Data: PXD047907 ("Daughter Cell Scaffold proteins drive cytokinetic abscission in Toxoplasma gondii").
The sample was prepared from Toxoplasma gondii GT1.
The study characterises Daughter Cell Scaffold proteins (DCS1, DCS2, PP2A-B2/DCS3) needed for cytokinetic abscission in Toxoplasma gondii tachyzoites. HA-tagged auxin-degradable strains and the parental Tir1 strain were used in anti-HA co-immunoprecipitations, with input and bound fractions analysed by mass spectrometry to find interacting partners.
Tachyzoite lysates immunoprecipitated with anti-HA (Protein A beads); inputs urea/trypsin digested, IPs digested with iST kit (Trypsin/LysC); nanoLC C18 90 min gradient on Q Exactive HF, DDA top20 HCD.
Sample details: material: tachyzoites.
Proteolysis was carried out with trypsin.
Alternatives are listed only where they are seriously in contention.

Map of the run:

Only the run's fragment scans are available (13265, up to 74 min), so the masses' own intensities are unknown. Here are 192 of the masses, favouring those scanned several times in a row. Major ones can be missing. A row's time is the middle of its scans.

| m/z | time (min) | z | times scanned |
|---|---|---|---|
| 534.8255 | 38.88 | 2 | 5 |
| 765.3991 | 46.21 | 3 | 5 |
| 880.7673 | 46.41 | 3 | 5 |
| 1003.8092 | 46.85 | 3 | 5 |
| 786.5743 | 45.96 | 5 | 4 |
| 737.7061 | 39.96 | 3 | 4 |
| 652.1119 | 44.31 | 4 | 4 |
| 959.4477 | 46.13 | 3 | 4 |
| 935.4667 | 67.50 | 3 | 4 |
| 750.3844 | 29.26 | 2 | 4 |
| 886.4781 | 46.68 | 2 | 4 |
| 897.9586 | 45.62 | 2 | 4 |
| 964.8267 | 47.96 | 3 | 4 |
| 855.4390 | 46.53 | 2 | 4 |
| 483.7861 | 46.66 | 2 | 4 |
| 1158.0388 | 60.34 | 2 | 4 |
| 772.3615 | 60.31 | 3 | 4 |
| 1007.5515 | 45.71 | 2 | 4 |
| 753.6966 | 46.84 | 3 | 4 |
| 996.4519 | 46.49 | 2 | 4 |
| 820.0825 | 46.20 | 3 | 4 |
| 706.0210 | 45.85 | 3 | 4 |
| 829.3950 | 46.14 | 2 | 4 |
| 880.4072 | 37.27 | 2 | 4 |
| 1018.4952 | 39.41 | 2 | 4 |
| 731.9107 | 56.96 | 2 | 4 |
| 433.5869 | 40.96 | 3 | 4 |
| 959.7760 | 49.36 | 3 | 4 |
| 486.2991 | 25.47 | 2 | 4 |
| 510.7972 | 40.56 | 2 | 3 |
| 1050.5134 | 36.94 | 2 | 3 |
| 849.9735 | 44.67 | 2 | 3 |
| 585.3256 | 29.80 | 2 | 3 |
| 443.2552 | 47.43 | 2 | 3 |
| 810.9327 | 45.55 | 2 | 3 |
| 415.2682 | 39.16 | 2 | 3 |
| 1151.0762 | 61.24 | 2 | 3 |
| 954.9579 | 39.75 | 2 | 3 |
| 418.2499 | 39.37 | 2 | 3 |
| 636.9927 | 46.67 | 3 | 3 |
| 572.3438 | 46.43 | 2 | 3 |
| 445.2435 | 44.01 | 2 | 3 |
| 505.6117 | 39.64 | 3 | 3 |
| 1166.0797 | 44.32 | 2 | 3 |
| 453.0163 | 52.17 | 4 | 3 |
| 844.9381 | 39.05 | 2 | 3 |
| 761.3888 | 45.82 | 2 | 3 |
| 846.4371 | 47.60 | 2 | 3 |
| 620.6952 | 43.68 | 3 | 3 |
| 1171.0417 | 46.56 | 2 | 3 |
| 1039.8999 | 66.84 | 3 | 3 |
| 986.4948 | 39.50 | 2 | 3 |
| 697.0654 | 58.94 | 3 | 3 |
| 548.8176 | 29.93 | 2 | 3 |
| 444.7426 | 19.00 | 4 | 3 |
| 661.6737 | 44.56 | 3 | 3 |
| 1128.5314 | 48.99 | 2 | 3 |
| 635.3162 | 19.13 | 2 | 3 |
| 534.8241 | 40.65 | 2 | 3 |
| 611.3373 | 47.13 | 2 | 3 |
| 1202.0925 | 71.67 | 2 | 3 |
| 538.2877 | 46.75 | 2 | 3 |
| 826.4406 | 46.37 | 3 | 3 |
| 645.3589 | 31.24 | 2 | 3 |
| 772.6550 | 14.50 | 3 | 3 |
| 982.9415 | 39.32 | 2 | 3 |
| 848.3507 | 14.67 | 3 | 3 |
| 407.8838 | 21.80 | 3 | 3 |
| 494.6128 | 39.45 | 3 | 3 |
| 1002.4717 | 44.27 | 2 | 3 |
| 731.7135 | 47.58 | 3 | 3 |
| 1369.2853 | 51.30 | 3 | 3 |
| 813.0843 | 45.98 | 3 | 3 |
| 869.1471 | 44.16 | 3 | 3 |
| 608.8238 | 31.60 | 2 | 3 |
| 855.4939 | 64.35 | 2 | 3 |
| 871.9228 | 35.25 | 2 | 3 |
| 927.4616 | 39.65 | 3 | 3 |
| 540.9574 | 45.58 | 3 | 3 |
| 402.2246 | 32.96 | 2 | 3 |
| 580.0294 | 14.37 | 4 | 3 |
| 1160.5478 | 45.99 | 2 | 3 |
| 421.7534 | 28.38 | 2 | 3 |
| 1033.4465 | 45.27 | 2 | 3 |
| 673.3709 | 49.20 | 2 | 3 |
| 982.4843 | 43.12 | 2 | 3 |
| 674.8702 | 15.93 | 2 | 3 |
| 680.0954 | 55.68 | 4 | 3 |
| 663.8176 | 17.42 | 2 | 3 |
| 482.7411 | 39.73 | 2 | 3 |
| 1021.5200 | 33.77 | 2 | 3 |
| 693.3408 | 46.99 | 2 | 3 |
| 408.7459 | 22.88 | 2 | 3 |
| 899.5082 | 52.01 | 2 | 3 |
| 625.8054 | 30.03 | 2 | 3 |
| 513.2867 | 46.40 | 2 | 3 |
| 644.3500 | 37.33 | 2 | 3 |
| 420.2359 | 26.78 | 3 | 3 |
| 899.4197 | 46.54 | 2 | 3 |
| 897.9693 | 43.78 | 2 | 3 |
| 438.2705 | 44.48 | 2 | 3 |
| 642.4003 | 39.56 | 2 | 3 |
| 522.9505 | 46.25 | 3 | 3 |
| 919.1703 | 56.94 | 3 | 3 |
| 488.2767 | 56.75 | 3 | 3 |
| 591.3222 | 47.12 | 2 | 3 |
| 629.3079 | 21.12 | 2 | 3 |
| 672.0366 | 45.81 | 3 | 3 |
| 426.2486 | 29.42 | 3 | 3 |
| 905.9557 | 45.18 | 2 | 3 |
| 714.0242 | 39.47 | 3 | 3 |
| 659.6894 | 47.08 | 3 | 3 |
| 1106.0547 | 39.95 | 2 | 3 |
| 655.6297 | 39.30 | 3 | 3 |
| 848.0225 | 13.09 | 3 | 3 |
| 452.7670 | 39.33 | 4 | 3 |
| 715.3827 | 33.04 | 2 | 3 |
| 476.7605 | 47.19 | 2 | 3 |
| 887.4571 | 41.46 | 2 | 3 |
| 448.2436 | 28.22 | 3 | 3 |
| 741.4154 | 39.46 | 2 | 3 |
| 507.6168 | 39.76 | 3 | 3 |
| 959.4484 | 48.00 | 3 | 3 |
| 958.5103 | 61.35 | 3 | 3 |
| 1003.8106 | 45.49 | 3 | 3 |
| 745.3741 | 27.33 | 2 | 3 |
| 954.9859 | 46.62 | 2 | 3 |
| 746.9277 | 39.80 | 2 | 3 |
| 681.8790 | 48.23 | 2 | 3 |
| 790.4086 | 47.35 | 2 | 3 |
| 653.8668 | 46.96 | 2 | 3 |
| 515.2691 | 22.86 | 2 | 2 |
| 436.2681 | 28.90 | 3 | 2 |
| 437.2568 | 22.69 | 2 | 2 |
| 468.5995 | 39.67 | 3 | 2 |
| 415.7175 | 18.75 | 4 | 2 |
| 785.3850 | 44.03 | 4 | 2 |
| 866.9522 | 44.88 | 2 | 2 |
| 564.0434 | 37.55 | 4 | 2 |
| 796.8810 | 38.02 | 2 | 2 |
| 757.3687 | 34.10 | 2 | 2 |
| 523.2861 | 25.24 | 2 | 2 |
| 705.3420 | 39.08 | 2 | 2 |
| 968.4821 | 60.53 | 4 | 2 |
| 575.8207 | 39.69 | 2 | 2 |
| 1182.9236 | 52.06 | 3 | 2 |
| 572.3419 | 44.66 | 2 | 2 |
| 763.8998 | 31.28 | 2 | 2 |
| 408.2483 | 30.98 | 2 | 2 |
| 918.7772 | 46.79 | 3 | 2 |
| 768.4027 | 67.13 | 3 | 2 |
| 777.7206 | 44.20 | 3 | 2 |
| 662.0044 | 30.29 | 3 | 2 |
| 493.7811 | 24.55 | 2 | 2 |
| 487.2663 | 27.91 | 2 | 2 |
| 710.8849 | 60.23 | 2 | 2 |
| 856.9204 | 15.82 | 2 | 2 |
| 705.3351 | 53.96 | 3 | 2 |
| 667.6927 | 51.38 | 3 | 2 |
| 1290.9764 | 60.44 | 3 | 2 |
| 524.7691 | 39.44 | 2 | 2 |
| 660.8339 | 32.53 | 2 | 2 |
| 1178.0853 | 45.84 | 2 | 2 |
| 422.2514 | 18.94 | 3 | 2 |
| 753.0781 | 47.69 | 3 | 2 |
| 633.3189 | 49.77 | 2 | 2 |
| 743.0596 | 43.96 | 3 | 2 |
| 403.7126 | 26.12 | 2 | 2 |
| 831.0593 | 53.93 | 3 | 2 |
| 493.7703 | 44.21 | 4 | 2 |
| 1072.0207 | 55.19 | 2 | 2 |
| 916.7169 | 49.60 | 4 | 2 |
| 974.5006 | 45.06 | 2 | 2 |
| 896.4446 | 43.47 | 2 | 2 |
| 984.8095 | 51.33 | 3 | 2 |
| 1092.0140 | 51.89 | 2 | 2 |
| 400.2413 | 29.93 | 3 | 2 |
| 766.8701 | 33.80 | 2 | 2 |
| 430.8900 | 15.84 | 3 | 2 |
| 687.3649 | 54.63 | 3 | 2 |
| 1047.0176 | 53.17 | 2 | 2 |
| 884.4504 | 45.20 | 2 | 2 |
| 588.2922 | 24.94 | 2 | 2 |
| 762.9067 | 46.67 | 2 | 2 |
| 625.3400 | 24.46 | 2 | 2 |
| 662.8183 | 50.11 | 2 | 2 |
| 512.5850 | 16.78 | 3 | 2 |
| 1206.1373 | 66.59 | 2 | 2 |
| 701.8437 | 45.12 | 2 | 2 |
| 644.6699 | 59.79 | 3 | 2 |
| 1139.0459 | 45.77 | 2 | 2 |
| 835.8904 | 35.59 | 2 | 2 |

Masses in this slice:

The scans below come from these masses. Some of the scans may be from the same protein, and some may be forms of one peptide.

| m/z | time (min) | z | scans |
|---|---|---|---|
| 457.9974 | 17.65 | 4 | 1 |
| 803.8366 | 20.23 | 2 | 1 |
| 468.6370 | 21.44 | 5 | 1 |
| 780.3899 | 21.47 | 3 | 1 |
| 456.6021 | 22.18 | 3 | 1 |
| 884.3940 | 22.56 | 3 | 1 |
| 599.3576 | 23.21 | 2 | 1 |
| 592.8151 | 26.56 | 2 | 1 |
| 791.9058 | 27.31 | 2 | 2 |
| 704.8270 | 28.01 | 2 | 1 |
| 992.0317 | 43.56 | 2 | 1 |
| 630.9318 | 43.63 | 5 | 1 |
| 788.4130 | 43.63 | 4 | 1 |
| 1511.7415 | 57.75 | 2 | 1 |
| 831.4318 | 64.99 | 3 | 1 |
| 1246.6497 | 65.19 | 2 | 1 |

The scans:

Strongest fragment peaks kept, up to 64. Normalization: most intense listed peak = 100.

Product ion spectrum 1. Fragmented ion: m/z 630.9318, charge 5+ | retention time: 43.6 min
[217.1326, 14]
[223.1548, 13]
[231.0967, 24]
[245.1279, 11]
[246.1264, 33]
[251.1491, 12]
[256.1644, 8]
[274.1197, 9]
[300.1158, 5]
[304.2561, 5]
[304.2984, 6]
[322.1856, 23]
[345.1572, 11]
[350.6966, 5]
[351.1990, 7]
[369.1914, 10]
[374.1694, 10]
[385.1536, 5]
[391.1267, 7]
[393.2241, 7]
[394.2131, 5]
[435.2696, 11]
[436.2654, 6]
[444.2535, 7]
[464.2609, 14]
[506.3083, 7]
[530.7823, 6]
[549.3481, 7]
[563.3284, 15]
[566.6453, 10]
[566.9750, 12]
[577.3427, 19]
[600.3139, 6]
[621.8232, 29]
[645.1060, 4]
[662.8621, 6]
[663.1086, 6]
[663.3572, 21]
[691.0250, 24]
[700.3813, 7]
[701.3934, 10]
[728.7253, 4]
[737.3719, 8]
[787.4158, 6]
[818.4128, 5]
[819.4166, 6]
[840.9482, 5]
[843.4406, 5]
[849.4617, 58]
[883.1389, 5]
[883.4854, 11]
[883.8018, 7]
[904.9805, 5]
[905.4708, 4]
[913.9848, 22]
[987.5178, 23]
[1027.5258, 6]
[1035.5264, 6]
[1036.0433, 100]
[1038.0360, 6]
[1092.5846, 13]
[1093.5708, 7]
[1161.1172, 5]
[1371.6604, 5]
Plausible peptides:
#1 TEC[+57.0215]LAALAHLPFEPNVRPSLFSHQLFR - 99%
Source protein: Putative eukaryotic translation initiation factor 3 subunit 7 (TGGT1_317720, S7UGQ9)
Marked peaks:
ion	m/z
y17^2	1036.0433
y14^2	849.4617
C[+57.0215]L-CO internal	246.1264
y17^3	691.0250
b2	231.0967
y16^2	987.5178
y2	322.1856
y15^2	913.9848
y4	563.3284
PF-CO internal	217.1326
HL-CO internal	223.1548
y18^2	1092.5846
HL internal	251.1491
y14^3 iso1	566.9750
y3	435.2696
PF internal	245.1279
C[+57.0215]LA internal	345.1572
y14^3	566.6453
PFE internal	374.1694
C[+57.0215]L internal	274.1197
LAA internal	256.1644
b3	391.1267
y5	700.3813
ALAH internal	393.2241
y17-NH3^2	1027.5258
y6	787.4158
y15-H2O^2	904.9805
y5^2	350.6966
y6^2	394.2131
y19^2	1161.1172
y23^3	883.1389
y14-NH3^2	840.9482
y15-NH3^2	905.4708
y18^3	728.7253

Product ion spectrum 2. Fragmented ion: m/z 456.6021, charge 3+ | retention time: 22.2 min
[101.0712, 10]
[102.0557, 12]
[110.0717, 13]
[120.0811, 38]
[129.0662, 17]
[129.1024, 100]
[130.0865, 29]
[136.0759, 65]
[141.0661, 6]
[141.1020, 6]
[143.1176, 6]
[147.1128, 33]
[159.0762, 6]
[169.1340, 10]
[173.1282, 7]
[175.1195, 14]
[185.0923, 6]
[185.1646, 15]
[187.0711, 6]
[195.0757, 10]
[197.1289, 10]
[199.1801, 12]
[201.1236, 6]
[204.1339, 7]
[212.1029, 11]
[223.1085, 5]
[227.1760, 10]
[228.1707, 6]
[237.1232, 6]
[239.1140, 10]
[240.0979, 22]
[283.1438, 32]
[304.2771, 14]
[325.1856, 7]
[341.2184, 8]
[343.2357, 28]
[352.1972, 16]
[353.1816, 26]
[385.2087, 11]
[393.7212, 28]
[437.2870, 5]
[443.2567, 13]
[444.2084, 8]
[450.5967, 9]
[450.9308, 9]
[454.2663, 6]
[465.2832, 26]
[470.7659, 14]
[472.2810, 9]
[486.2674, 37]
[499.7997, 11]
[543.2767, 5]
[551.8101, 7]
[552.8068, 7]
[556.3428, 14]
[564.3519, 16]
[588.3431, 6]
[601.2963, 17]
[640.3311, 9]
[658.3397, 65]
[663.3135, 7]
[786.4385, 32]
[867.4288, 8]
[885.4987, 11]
Plausible peptides:
#1 QQLLVKGEEPVK - 99%
Source protein: Putative eukaryotic translation initiation factor 3 subunit 7 (TGGT1_317720, S7UGQ9)
Marked peaks:
ion	m/z
y1-H2O	129.1024
y6	658.3397
y1	147.1128
y7	786.4385
y1-NH3	130.0865
y7^2	393.7212
y3	343.2357
b3-NH3	353.1816
b4-H2O	465.2832
b2-NH3	240.0979
b3-H2O	352.1972
b5-H2O	564.3519
y10^2	556.3428
y8^2	443.2567
imm. E	102.0557
LL-CO internal	199.1801
y7-NH3^2	385.2087
y9^2	499.7997
y8	885.4987
LL internal	227.1760
a1	101.0712
PV-CO internal	169.1340
b2-H2O	239.1140
PV internal	197.1289
y4	472.2810
p-NH3^3	450.9308
p-H2O^3	450.5967
y6-H2O	640.3311
KGEE internal	444.2084
b10-H2O^2	552.8068
y4-H2O	454.2663
GE-CO internal	159.0762
GE internal	187.0711
y2-H2O	228.1707

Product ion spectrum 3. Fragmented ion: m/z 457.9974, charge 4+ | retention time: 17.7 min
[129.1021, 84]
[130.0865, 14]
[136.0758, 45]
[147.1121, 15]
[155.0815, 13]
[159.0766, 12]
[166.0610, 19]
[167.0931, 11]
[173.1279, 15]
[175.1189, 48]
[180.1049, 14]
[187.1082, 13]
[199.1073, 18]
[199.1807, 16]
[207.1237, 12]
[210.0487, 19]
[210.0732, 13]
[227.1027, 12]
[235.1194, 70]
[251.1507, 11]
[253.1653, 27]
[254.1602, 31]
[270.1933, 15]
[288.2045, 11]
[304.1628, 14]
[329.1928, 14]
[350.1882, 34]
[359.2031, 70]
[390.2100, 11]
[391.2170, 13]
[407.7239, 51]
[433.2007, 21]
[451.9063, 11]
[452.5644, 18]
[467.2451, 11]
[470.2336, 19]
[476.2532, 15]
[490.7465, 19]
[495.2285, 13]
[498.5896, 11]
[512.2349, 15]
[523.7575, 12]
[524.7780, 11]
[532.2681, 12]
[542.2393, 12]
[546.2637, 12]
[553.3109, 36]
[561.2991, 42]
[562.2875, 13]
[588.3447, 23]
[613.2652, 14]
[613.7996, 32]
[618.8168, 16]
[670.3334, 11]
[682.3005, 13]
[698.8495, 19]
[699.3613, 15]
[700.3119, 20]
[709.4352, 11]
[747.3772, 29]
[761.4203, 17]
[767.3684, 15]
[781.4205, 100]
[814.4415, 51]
Plausible peptides:
#1 LRPGEIDPHPETKPSR - 99%
Source protein: Myb family DNA-binding domain-containing protein (TGGT1_275480, S7VYM2)
Marked peaks:
ion	m/z
b7	781.4205
y3	359.2031
y7	814.4415
y7^2	407.7239
y1	175.1189
b5	553.3109
y9^3	350.1882
b2-NH3	253.1653
y5	588.3447
y8^2	476.2532
b2	270.1933
PGEID internal	512.2349
y3^2	180.1049
b7^2	391.2170
y8-H2O^2	467.2451
y9^2	524.7780

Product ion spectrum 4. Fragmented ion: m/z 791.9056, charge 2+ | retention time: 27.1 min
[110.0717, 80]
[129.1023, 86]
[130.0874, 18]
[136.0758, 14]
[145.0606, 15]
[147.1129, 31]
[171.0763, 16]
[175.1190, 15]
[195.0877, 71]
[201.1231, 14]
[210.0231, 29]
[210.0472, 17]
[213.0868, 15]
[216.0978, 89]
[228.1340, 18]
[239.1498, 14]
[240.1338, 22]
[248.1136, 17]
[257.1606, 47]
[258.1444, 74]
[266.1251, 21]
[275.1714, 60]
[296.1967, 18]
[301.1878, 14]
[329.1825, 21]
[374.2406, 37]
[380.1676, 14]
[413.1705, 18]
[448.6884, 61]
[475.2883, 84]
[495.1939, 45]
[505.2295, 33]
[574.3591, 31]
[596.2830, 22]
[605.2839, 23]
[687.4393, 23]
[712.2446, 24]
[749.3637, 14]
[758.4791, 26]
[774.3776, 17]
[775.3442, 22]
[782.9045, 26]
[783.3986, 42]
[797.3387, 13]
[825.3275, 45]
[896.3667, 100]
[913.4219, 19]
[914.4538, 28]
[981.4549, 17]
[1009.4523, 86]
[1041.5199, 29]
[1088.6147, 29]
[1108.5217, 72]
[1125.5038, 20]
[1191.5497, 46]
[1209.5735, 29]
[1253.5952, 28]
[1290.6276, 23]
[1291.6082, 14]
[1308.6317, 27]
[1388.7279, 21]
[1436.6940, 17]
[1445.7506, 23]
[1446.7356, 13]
Plausible peptides:
#1 HGANN[+0.9840]GC[+57.0215]IALVTVQK - 99%
Source protein: Ribosomal protein RPL28 (TGGT1_229250A, S7V393)
Marked peaks:
ion	m/z
b9	896.3667
y1-H2O	129.1023
b10	1009.4523
y4	475.2883
imm. H	110.0717
y2-NH3	258.1444
b11	1108.5217
b2	195.0877
b9^2	448.6884
y2	275.1714
y2-H2O	257.1606
b12-H2O	1191.5497
b5	495.1939
b8	825.3275
p-NH3^2	783.3986
y3	374.2406
b10^2	505.2295
y5	574.3591
y1	147.1129
b12	1209.5735
y10	1088.6147
b13	1308.6317
y7	758.4791
p-H2O^2	782.9045
b7	712.2446
b12^2	605.2839
y6	687.4393
b13-H2O	1290.6276
y14	1445.7506
b12-H2O^2	596.2830
TVQ internal	329.1825
b3	266.1251
y13	1388.7279
y1-NH3	130.0874
b8^2	413.1705
VQ internal	228.1340
b14	1436.6940
b3-H2O	248.1136
a10	981.4549
VT internal	201.1231
b4	380.1676
b13-NH3	1291.6082
a8	797.3387

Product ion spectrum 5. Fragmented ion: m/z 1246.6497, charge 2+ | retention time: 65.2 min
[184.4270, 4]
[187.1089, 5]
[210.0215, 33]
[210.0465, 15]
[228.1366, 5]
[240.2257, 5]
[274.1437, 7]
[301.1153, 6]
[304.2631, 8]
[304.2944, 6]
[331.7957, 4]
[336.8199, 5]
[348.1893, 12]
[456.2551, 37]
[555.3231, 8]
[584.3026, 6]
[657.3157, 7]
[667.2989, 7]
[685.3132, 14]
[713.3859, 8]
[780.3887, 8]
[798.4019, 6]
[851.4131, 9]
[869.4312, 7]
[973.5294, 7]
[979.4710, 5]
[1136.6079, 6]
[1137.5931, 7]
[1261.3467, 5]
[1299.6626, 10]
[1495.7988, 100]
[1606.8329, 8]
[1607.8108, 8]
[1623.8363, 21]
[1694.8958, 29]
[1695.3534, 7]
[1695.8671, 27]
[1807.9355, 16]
Plausible peptides:
#1 DVGAGDGLLAQPVYYFLSAVPSPR - 90%
Source protein: Uncharacterized protein (TGGT1_239010, S7VZW8)
Marked peaks:
ion	m/z
y13	1495.7988
y4	456.2551
y15	1694.8958
y14	1623.8363
b8	685.3132
FLS internal	348.1893
y11	1299.6626
b10-H2O	851.4131
b9-H2O	780.3887
y7	713.3859
y14-NH3	1606.8329
y5	555.3231
b10	869.4312
a8	657.3157
b8-H2O	667.2989
y9	973.5294
GAGD internal	301.1153
y10	1136.6079
b9	798.4019
b11-H2O	979.4710
a2	187.1089

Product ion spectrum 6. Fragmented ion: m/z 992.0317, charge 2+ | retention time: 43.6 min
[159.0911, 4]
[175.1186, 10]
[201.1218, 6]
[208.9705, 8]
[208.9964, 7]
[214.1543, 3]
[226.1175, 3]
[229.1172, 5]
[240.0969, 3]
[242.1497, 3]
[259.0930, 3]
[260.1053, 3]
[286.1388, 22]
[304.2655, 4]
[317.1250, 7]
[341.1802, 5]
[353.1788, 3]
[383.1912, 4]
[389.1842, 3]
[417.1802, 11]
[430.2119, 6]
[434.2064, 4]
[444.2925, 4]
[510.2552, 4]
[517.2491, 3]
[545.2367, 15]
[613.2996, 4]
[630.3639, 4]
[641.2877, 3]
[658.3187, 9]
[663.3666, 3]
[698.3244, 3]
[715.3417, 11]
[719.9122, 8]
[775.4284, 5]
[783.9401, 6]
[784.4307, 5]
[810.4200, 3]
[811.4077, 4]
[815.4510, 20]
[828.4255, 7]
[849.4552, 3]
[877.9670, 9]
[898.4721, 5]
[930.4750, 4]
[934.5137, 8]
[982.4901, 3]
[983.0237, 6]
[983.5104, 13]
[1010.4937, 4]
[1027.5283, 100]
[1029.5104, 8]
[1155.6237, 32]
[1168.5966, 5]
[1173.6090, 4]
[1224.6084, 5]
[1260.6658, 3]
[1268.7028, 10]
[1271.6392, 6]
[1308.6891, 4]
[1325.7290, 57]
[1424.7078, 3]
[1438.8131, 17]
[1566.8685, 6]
Plausible peptides:
#1 DLGMQIGLKPDNAWGIVR - 99%
Source protein: Putative eukaryotic translation initiation factor 3 subunit 7 (TGGT1_317720, S7UGQ9)
Marked peaks:
ion	m/z
y9	1027.5283
y12	1325.7290
y10	1155.6237
b3	286.1388
y7	815.4510
y13	1438.8131
b5	545.2367
p-NH3^2	983.5104
b4	417.1802
b7	715.3417
y1	175.1186
y11	1268.7028
y16^2	877.9670
b6	658.3187
y17^2	934.5137
y13^2	719.9122
GMQ internal	317.1250
b8	828.4255
y14	1566.8685
a2	201.1218
y14^2	783.9401
p-H2O^2	983.0237
LGMQ internal	430.2119
b2	229.1172
KPD internal	341.1802
b11	1168.5966
y14-NH3^2	775.4284
y8	930.4750
y4	444.2925
y9-NH3	1010.4937
y5	630.3639
imm. W	159.0911
y12-NH3	1308.6891
a4	389.1842
y15^2	849.4552
MQ internal	260.1053
b8-H2O	810.4200
y12^2	663.3666
QI-CO internal	214.1543
QI internal	242.1497
b6-NH3	641.2877

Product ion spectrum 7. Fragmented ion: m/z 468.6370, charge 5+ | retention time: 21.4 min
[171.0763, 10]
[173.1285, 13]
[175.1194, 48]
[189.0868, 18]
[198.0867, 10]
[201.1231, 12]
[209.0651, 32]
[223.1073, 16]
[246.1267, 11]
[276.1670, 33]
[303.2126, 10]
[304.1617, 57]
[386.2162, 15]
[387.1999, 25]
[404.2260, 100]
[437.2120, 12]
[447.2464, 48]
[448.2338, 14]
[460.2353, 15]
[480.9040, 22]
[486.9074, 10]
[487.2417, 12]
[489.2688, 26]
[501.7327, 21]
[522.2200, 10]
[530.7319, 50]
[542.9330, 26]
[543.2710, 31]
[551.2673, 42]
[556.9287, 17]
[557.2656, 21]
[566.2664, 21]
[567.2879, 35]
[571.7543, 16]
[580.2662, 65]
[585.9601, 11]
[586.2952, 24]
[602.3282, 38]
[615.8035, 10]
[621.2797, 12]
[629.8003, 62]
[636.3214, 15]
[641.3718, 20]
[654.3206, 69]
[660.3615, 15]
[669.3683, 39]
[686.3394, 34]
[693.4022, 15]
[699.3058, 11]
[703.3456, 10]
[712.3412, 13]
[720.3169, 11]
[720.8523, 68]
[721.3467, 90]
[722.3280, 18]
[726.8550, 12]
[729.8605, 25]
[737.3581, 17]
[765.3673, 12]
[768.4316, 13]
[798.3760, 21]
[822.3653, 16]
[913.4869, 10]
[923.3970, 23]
Plausible peptides:
#1 KANNDNEHHVVLSVQSYQTR - 99%
Source protein: Putative eukaryotic translation initiation factor 3 subunit 7 (TGGT1_317720, S7UGQ9)
Marked peaks:
ion	m/z
y3	404.2260
b13-NH3^2	721.3467
y5	654.3206
b13-H2O^2	720.8523
b10^2	580.2662
b11^2	629.8003
b9^2	530.7319
y1	175.1194
y4	567.2879
b12^2	686.3394
y2	276.1670
y3-NH3	387.1999
b13^2	729.8605
b8	923.3970
b10-NH3^2	571.7543
y3-H2O	386.2162
LS-CO internal	173.1285
LS internal	201.1231
b13^3 iso1	487.2417
b13^3	486.9074
b9-NH3^2	522.2200

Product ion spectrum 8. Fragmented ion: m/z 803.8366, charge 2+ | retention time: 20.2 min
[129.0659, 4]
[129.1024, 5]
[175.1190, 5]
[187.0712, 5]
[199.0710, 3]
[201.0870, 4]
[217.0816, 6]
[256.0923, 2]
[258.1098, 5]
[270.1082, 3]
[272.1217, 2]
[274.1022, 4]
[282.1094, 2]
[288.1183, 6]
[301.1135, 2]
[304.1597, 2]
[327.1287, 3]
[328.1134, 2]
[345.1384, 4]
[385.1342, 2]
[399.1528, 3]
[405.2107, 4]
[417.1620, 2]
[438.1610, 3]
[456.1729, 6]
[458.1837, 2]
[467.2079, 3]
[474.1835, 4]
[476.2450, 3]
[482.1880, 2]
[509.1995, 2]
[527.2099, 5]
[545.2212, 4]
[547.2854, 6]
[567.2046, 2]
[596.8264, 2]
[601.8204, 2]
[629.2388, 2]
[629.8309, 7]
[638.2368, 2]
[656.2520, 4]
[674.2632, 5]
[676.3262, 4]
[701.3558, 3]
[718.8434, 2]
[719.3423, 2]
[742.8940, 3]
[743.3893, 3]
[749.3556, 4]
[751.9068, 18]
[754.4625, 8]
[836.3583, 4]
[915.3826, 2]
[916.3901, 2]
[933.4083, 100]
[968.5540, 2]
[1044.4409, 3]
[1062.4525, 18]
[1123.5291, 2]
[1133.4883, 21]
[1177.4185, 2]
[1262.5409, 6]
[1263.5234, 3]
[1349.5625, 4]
Plausible peptides:
#1 AGESEAEPC[+57.0215]EAATER - 99%
Source protein: Uncharacterized protein (TGGT1_314470, S7UTX7)
Marked peaks:
ion	m/z
y8	933.4083
y10	1133.4883
y9	1062.4525
ES internal	217.0816
SEA internal	288.1183
b5-H2O	456.1729
y5	547.2854
y11	1262.5409
b6-H2O	527.2099
b3	258.1098
GE internal	187.0712
b7	674.2632
y1	175.1190
y12	1349.5625
b5	474.1835
b6	545.2212
b2	129.0659
b7-H2O	656.2520
y3	405.2107
GES internal	274.1022
b4	345.1384
EA internal	201.0870
y6	676.3262
y7	836.3583
y8^2	467.2079
y4	476.2450
y9-H2O	1044.4409
b4-H2O	327.1287
ES-H2O internal	199.0710
SEA-H2O internal	270.1082
GES-H2O internal	256.0923
ESEA internal	417.1620
EAA internal	272.1217
y2	304.1597
y8-NH3	916.3901

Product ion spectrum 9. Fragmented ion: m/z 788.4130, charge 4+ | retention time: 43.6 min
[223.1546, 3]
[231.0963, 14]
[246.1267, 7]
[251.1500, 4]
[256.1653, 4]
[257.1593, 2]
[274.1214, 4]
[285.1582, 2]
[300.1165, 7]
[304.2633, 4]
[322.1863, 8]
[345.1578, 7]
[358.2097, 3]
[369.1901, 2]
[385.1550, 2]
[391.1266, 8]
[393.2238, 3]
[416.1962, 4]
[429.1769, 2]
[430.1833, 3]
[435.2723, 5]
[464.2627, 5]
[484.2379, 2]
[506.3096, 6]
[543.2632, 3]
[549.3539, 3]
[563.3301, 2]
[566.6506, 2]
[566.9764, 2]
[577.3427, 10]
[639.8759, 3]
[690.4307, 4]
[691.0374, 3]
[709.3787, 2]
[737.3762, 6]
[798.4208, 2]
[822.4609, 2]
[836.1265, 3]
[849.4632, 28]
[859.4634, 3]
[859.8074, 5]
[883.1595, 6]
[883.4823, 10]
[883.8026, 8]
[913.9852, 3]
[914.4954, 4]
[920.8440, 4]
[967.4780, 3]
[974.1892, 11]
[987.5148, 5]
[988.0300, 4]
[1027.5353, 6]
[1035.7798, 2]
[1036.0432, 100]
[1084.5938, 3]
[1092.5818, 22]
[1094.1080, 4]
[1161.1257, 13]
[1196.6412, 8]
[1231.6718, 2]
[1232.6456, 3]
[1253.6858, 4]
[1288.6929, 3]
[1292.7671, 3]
Same neutral mass as scan 1, at another charge and at about the same time. Recurring here: scan 1's y14^3, y15^2, y16^2, y17^2, y17^3, y18^2, y19^2 and y23^3.
Plausible peptides:
#1 TEC[+57.0215]LAALAHLPFEPNVRPSLFSHQLFR - 99%
Source protein: Putative eukaryotic translation initiation factor 3 subunit 7 (TGGT1_317720, S7UGQ9)
Marked peaks:
ion	m/z
y17^2	1036.0432
y14^2	849.4632
y18^2	1092.5818
b2	231.0963
y19^2	1161.1257
y25^3	974.1892
y2	322.1863
b3	391.1266
y20^2	1196.6412
C[+57.0215]L-CO internal	246.1267
C[+57.0215]LA internal	345.1578
y23^3	883.1595
y17-NH3^2	1027.5353
y16^2	987.5148
y3	435.2723
C[+57.0215]L internal	274.1214
C[+57.0215]LAA internal	416.1962
LAA internal	256.1653
y24^3	920.8440
HL internal	251.1500
y17^3	691.0374
HL-CO internal	223.1546
ALAH internal	393.2238
y22^2	1288.6929
y22^3	859.4634
y15^2	913.9852
b9	967.4780
y10	1231.6718
y14^3	566.6506
y4	563.3301
b9^2	484.2379

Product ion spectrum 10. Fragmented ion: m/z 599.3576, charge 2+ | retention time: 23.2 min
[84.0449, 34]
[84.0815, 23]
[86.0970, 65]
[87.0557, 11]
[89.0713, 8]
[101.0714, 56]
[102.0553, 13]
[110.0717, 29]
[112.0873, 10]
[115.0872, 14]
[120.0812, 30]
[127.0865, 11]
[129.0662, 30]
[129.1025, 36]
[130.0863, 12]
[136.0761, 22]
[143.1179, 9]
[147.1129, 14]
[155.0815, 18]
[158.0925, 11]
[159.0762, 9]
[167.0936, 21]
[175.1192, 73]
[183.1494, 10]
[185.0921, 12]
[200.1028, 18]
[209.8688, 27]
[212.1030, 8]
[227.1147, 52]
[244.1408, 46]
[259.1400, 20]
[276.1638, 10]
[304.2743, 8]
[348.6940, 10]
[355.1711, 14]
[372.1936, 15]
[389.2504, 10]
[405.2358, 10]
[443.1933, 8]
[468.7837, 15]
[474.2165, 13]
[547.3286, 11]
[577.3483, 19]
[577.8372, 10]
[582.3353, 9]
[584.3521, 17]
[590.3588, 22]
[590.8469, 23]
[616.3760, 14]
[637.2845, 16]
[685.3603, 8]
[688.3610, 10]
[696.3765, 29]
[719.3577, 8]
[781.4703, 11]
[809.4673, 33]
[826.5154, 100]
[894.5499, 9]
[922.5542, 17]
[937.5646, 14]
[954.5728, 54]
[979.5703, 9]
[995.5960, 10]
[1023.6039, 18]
Plausible peptides:
#1 SRQPINIITR - 99%
Source protein: Putative eukaryotic translation initiation factor 3 subunit 7 (TGGT1_317720, S7UGQ9)
Marked peaks:
ion	m/z
y7	826.5154
y1	175.1192
imm. L/I	86.0970
imm. Q	101.0714
y8	954.5728
b2-NH3	227.1147
b2	244.1408
imm. Q-NH3	84.0449
b7	809.4673
b6	696.3765
p-NH3^2	590.8469
p-H2O^2	590.3588
y2-NH3	259.1400
b9	1023.6039
b8	922.5542
y8-H2O^2	468.7837
y5	616.3760
b3-NH3	355.1711
imm. N	87.0557
y1-NH3	158.0925
y9-NH3^2	547.3286
a7	781.4703
b7^2	405.2358
b6^2	348.6940
y3	389.2504
y2	276.1638
a9	995.5960
imm. R-NH3	112.0873
b5	582.3353
a8	894.5499

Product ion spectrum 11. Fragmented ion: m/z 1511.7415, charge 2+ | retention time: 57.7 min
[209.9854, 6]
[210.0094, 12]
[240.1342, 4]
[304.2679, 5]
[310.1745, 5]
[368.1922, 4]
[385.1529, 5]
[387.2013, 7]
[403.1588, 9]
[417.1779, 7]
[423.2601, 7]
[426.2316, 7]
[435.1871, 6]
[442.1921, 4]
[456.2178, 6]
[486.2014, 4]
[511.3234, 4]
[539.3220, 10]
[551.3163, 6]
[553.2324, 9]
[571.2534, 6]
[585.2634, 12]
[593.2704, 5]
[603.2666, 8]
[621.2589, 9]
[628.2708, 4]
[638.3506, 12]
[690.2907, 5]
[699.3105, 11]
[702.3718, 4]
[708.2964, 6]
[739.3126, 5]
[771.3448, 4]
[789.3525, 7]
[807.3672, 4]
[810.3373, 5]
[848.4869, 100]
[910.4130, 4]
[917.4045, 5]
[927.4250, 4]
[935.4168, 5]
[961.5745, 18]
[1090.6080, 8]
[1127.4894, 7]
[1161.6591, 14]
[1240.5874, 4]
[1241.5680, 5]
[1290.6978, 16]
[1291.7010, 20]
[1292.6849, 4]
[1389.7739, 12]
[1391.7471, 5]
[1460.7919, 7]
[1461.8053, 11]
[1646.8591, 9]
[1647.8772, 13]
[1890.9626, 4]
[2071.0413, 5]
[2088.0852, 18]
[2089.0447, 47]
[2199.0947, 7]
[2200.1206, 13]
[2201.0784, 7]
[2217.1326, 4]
Plausible peptides:
#1 AFSEWSVQPTNEWAVEAEIPLSQLYK - 99%
Source protein: Putative eukaryotic translation initiation factor 3 subunit 7 (TGGT1_317720, S7UGQ9)
Marked peaks:
ion	m/z
y7	848.4869
y11 iso1	1291.7010
y18	2088.0852
y8	961.5745
y11	1290.6978
y10	1161.6591
y12	1389.7739
y5	638.3506
y13 iso1	1461.8053
PTNEWA internal	699.3105
PLSQL internal	539.3220
b5	621.2589
SEW internal	403.1588
y14	1646.8591
b5-H2O	603.2666
y9	1090.6080
b7-H2O	789.3525
y13	1460.7919
b4-H2O	417.1779
VQPT internal	426.2316
y19-NH3	2199.0947
y3	423.2601
b6	708.2964
y4	551.3163
b4	435.1871
b8-H2O	917.4045
b6-H2O	690.2907
b8	935.4168
a5	593.2704
y18-NH3	2071.0413
y2	310.1745
SEW-H2O internal	385.1529
b7	807.3672
PTNEW internal	628.2708
PTNE internal	442.1921

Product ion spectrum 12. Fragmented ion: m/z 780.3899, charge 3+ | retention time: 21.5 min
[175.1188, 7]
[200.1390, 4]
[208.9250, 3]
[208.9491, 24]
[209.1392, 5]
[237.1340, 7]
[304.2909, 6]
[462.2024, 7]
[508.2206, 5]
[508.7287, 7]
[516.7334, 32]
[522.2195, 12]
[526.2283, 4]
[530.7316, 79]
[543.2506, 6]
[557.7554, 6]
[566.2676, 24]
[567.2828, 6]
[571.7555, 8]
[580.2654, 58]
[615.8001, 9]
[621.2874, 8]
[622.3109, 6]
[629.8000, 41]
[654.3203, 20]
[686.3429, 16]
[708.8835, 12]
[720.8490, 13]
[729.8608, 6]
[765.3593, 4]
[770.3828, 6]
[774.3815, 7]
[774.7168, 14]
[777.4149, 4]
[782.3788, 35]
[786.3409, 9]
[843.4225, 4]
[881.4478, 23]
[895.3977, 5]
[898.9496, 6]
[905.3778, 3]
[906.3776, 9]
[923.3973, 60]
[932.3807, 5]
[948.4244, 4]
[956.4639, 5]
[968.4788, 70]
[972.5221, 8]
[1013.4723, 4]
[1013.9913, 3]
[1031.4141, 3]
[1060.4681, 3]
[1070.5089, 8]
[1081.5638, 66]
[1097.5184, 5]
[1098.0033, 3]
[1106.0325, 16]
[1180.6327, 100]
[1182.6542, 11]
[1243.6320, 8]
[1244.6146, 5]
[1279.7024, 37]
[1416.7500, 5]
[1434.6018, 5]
The same neutral mass as scan 7, in a different charge state and at about the same time. Shared peaks include that scan's b9^2, b10^2, b11^2, b12^2, b13^2, y1, y4 and y5.
Plausible peptides:
#1 KANNDNEHHVVLSVQSYQTR - 99%
Source protein: Putative eukaryotic translation initiation factor 3 subunit 7 (TGGT1_317720, S7UGQ9)
Marked peaks:
ion	m/z
y10	1180.6327
b9^2	530.7316
y8	968.4788
y9	1081.5638
b8	923.3973
b10^2	580.2654
b11^2	629.8000
y11	1279.7024
y6	782.3788
y7	881.4478
y5	654.3203
y19^2	1106.0325
b12^2	686.3429
p-NH3^3	774.7168
b13-H2O^2	720.8490
b9-NH3^2	522.2195
y12^2	708.8835
b8-NH3	906.3776
b7	786.3409
b10-NH3^2	571.7555
y18^2	1070.5089
b11-NH3^2	621.2874
HV internal	237.1340
b8^2	462.2024
y1	175.1188
p-H2O^3	774.3815
b5	543.2506
y4	567.2828
b14-H2O^2	770.3828
y15^2	898.9496
b13^2	729.8608
HV-CO internal	209.1392
y12	1416.7500
a8	895.3977
y19-NH3^2	1097.5184
y16^2	956.4639
y13^2	777.4149
y6-NH3	765.3593
b15^2	843.4225
b2	200.1390
b5-NH3	526.2283
b8-H2O	905.3778

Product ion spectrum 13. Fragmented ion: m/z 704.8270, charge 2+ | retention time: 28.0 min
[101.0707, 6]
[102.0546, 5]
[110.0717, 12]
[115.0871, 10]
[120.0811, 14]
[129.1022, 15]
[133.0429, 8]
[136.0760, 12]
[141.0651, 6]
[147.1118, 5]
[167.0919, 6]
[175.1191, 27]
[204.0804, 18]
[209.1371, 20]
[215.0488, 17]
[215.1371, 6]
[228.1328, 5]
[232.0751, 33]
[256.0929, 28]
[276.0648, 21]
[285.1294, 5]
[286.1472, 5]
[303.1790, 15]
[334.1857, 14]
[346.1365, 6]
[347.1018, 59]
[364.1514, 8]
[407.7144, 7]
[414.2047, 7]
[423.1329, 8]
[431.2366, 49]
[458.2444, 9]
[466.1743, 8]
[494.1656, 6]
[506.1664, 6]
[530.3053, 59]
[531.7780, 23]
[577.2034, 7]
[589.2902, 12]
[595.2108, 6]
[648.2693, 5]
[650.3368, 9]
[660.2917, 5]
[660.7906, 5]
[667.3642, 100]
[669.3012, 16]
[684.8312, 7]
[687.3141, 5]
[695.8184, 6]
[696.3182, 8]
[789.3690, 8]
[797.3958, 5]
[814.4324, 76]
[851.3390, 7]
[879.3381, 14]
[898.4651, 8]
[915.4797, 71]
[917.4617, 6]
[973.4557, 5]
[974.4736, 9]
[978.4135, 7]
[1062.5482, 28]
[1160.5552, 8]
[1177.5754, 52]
Plausible peptides:
#1 AC[+57.0215]DFTFHVQQR - 99%
Source protein: Putative eukaryotic translation initiation factor 3 subunit 7 (TGGT1_317720, S7UGQ9)
Marked peaks:
ion	m/z
y5	667.3642
y6	814.4324
y7	915.4797
y4	530.3053
b3	347.1018
y9	1177.5754
y3	431.2366
b2	232.0751
y8	1062.5482
y1	175.1191
y8^2	531.7780
C[+57.0215]D internal	276.0648
a2	204.0804
y10^2	669.3012
y2	303.1790
b7	879.3381
y5^2	334.1857
imm. F	120.0811
imm. H	110.0717
y9^2	589.2902
y5-NH3	650.3368
y7^2	458.2444
imm. C(cam)	133.0429
p-NH3^2	696.3182
a4	466.1743
C[+57.0215]DF internal	423.1329
y9-NH3	1160.5552
DFT internal	364.1514
b5-H2O	577.2034
b8	978.4135
imm. Q	101.0707
p-H2O^2	695.8184
b4	494.1656
y10-NH3^2	660.7906
VQ internal	228.1328

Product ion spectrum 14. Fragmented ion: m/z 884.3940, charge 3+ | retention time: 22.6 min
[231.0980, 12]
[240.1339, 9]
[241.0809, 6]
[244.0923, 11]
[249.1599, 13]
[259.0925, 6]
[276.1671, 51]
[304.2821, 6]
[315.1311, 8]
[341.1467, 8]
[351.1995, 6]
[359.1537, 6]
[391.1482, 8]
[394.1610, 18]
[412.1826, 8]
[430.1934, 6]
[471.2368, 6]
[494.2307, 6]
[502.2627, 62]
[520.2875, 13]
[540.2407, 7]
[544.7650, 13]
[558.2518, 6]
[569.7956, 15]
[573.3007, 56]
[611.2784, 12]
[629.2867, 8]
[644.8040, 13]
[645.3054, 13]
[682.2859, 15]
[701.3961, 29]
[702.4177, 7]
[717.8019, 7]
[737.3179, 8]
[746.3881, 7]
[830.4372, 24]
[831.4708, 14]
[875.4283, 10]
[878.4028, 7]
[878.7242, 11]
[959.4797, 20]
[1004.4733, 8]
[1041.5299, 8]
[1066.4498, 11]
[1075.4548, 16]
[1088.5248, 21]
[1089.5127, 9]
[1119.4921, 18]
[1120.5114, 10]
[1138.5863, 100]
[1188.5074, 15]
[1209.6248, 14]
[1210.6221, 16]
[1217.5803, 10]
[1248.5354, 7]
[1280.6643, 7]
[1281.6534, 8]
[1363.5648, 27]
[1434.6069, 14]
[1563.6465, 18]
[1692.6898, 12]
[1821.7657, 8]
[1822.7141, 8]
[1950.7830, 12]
Plausible peptides:
#1 LYSRPEEEDEDAEEEEKAPETR - 99%
Source protein: Putative eukaryotic translation initiation factor 3 subunit 7 (TGGT1_317720, S7UGQ9)
Marked peaks:
ion	m/z
y4	502.2627
y5	573.3007
y2	276.1671
y6	701.3961
b11	1363.5648
y7	830.4372
y9	1088.5248
y8	959.4797
b13	1563.6465
b9	1119.4921
b18^2	1075.4548
b20^2	1188.5074
b11^2	682.2859
b12	1434.6069
y11^2 iso1	645.3054
y11^2	644.8040
b4	520.2875
a2	249.1599
y9^2	544.7650
ET internal	231.0980
b14	1692.6898
b16	1950.7830
y18^2	1066.4498
p-NH3^3	878.7242
y10	1217.5803
b7	875.4283
b8	1004.4733
b10	1248.5354
b12^2	717.8019
b6	746.3881
b8-NH3^2	494.2307
y8-H2O^2	471.2368
EE internal	259.0925
EE-H2O internal	241.0809
y6^2	351.1995

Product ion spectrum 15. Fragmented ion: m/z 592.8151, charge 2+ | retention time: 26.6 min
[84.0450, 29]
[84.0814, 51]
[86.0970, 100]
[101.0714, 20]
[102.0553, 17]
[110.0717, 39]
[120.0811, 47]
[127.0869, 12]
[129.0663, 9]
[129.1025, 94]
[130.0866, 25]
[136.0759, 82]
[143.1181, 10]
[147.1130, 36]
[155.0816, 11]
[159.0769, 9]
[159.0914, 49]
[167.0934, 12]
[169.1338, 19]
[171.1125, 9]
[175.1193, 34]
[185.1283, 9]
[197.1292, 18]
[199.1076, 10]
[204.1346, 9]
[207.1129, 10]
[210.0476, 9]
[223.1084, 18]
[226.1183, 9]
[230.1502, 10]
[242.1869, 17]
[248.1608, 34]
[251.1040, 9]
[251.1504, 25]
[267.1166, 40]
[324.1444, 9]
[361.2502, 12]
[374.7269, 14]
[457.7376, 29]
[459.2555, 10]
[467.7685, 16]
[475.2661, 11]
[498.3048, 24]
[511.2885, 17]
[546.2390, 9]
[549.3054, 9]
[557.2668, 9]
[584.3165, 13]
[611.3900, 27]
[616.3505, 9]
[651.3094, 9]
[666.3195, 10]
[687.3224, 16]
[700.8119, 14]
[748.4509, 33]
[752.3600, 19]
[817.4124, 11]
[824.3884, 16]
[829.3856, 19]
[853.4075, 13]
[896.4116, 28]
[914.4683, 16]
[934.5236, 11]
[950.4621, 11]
Plausible peptides:
#1 YSWHLHLTK - 99%
Source protein: Putative eukaryotic translation initiation factor 3 subunit 7 (TGGT1_317720, S7UGQ9)
Marked peaks:
ion	m/z
imm. L/I	86.0970
y1-H2O	129.1025
imm. Y	136.0759
imm. K-NH3	84.0814
imm. W	159.0914
imm. H	110.0717
y1	147.1130
y2	248.1608
y6	748.4509
y5	611.3900
y1-NH3	130.0866
HL internal	251.1504
y4	498.3048
a2	223.1084
y8^2	511.2885
y7^2	467.7685
b5	687.3224
b6	824.3884
y6^2	374.7269
y3	361.2502
y7	934.5236
y7-NH3^2	459.2555
y2-H2O	230.1502
WH internal	324.1444
b2	251.1040

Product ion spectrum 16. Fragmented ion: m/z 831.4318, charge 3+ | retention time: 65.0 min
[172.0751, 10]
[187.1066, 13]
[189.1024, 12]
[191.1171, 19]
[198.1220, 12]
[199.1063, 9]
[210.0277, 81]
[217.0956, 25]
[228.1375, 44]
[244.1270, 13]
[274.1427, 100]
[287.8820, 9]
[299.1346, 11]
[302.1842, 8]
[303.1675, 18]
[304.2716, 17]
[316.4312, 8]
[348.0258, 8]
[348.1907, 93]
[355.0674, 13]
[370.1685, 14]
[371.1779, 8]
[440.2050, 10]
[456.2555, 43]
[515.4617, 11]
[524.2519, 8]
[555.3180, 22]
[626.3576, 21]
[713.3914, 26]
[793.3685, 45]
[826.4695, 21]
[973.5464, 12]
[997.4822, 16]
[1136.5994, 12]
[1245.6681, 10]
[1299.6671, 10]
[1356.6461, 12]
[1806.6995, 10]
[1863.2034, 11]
The same neutral mass as scan 5, in a different charge state and at about the same time. The peaks in common include that scan's y4, y5, y7, y9, y10 and y11.
Plausible peptides:
#1 DVGAGDGLLAQPVYYFLSAVPSPR - 90%
Source protein: Uncharacterized protein (TGGT1_239010, S7VZW8)
Marked peaks:
ion	m/z
y7-H2O^2	348.1907
y4	456.2555
y7	713.3914
y5	555.3180
y8	826.4695
y6	626.3576
b11	997.4822
a2	187.1066
a3	244.1270
y10	1136.5994
y9	973.5464
b14	1356.6461
y11	1299.6671

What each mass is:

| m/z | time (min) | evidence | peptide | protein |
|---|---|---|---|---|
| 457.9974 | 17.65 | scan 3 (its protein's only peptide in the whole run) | LRPGEIDPHPETKPSR | Myb family DNA-binding domain-containing protein (S7VYM2) (rests on one peptide) |
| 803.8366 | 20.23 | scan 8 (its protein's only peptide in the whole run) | AGESEAEPC[+57.0215]EAATER | Uncharacterized protein (S7UTX7) (rests on one peptide) |
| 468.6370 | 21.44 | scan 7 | KANNDNEHHVVLSVQSYQTR | Putative eukaryotic translation initiation factor 3 subunit 7 (S7UGQ9) |
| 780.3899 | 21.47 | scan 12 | KANNDNEHHVVLSVQSYQTR | Putative eukaryotic translation initiation factor 3 subunit 7 (S7UGQ9) |
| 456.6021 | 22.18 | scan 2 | QQLLVKGEEPVK | Putative eukaryotic translation initiation factor 3 subunit 7 (S7UGQ9) |
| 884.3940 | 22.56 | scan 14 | LYSRPEEEDEDAEEEEKAPETR | Putative eukaryotic translation initiation factor 3 subunit 7 (S7UGQ9) |
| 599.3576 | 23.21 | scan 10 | SRQPINIITR | Putative eukaryotic translation initiation factor 3 subunit 7 (S7UGQ9) |
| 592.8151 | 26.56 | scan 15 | YSWHLHLTK | Putative eukaryotic translation initiation factor 3 subunit 7 (S7UGQ9) |
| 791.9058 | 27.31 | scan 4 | HGANN[+0.9840]GC[+57.0215]IALVTVQK | Ribosomal protein RPL28 (S7V393) |
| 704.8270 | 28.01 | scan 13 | AC[+57.0215]DFTFHVQQR | Putative eukaryotic translation initiation factor 3 subunit 7 (S7UGQ9) |
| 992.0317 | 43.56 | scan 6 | DLGMQIGLKPDNAWGIVR | Putative eukaryotic translation initiation factor 3 subunit 7 (S7UGQ9) |
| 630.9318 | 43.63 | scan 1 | TEC[+57.0215]LAALAHLPFEPNVRPSLFSHQLFR | Putative eukaryotic translation initiation factor 3 subunit 7 (S7UGQ9) |
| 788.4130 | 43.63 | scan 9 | TEC[+57.0215]LAALAHLPFEPNVRPSLFSHQLFR | Putative eukaryotic translation initiation factor 3 subunit 7 (S7UGQ9) |
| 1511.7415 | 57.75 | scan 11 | AFSEWSVQPTNEWAVEAEIPLSQLYK | Putative eukaryotic translation initiation factor 3 subunit 7 (S7UGQ9) |
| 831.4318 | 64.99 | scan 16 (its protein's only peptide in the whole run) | DVGAGDGLLAQPVYYFLSAVPSPR | Uncharacterized protein (S7VZW8) (rests on one peptide) |
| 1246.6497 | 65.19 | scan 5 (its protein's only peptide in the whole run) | DVGAGDGLLAQPVYYFLSAVPSPR | Uncharacterized protein (S7VZW8) (rests on one peptide) |

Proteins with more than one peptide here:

- Scans 1, 2, 6, 7, 9, 10, 11, 12, 13, 14 and 15: 9 peptides of Putative eukaryotic translation initiation factor 3 subunit 7 (TGGT1_317720, S7UGQ9). These scans cover residues 41-78, 171-196, 284-292, 347-358, 395-404, 512-549 and 576-597 of its 609 residues.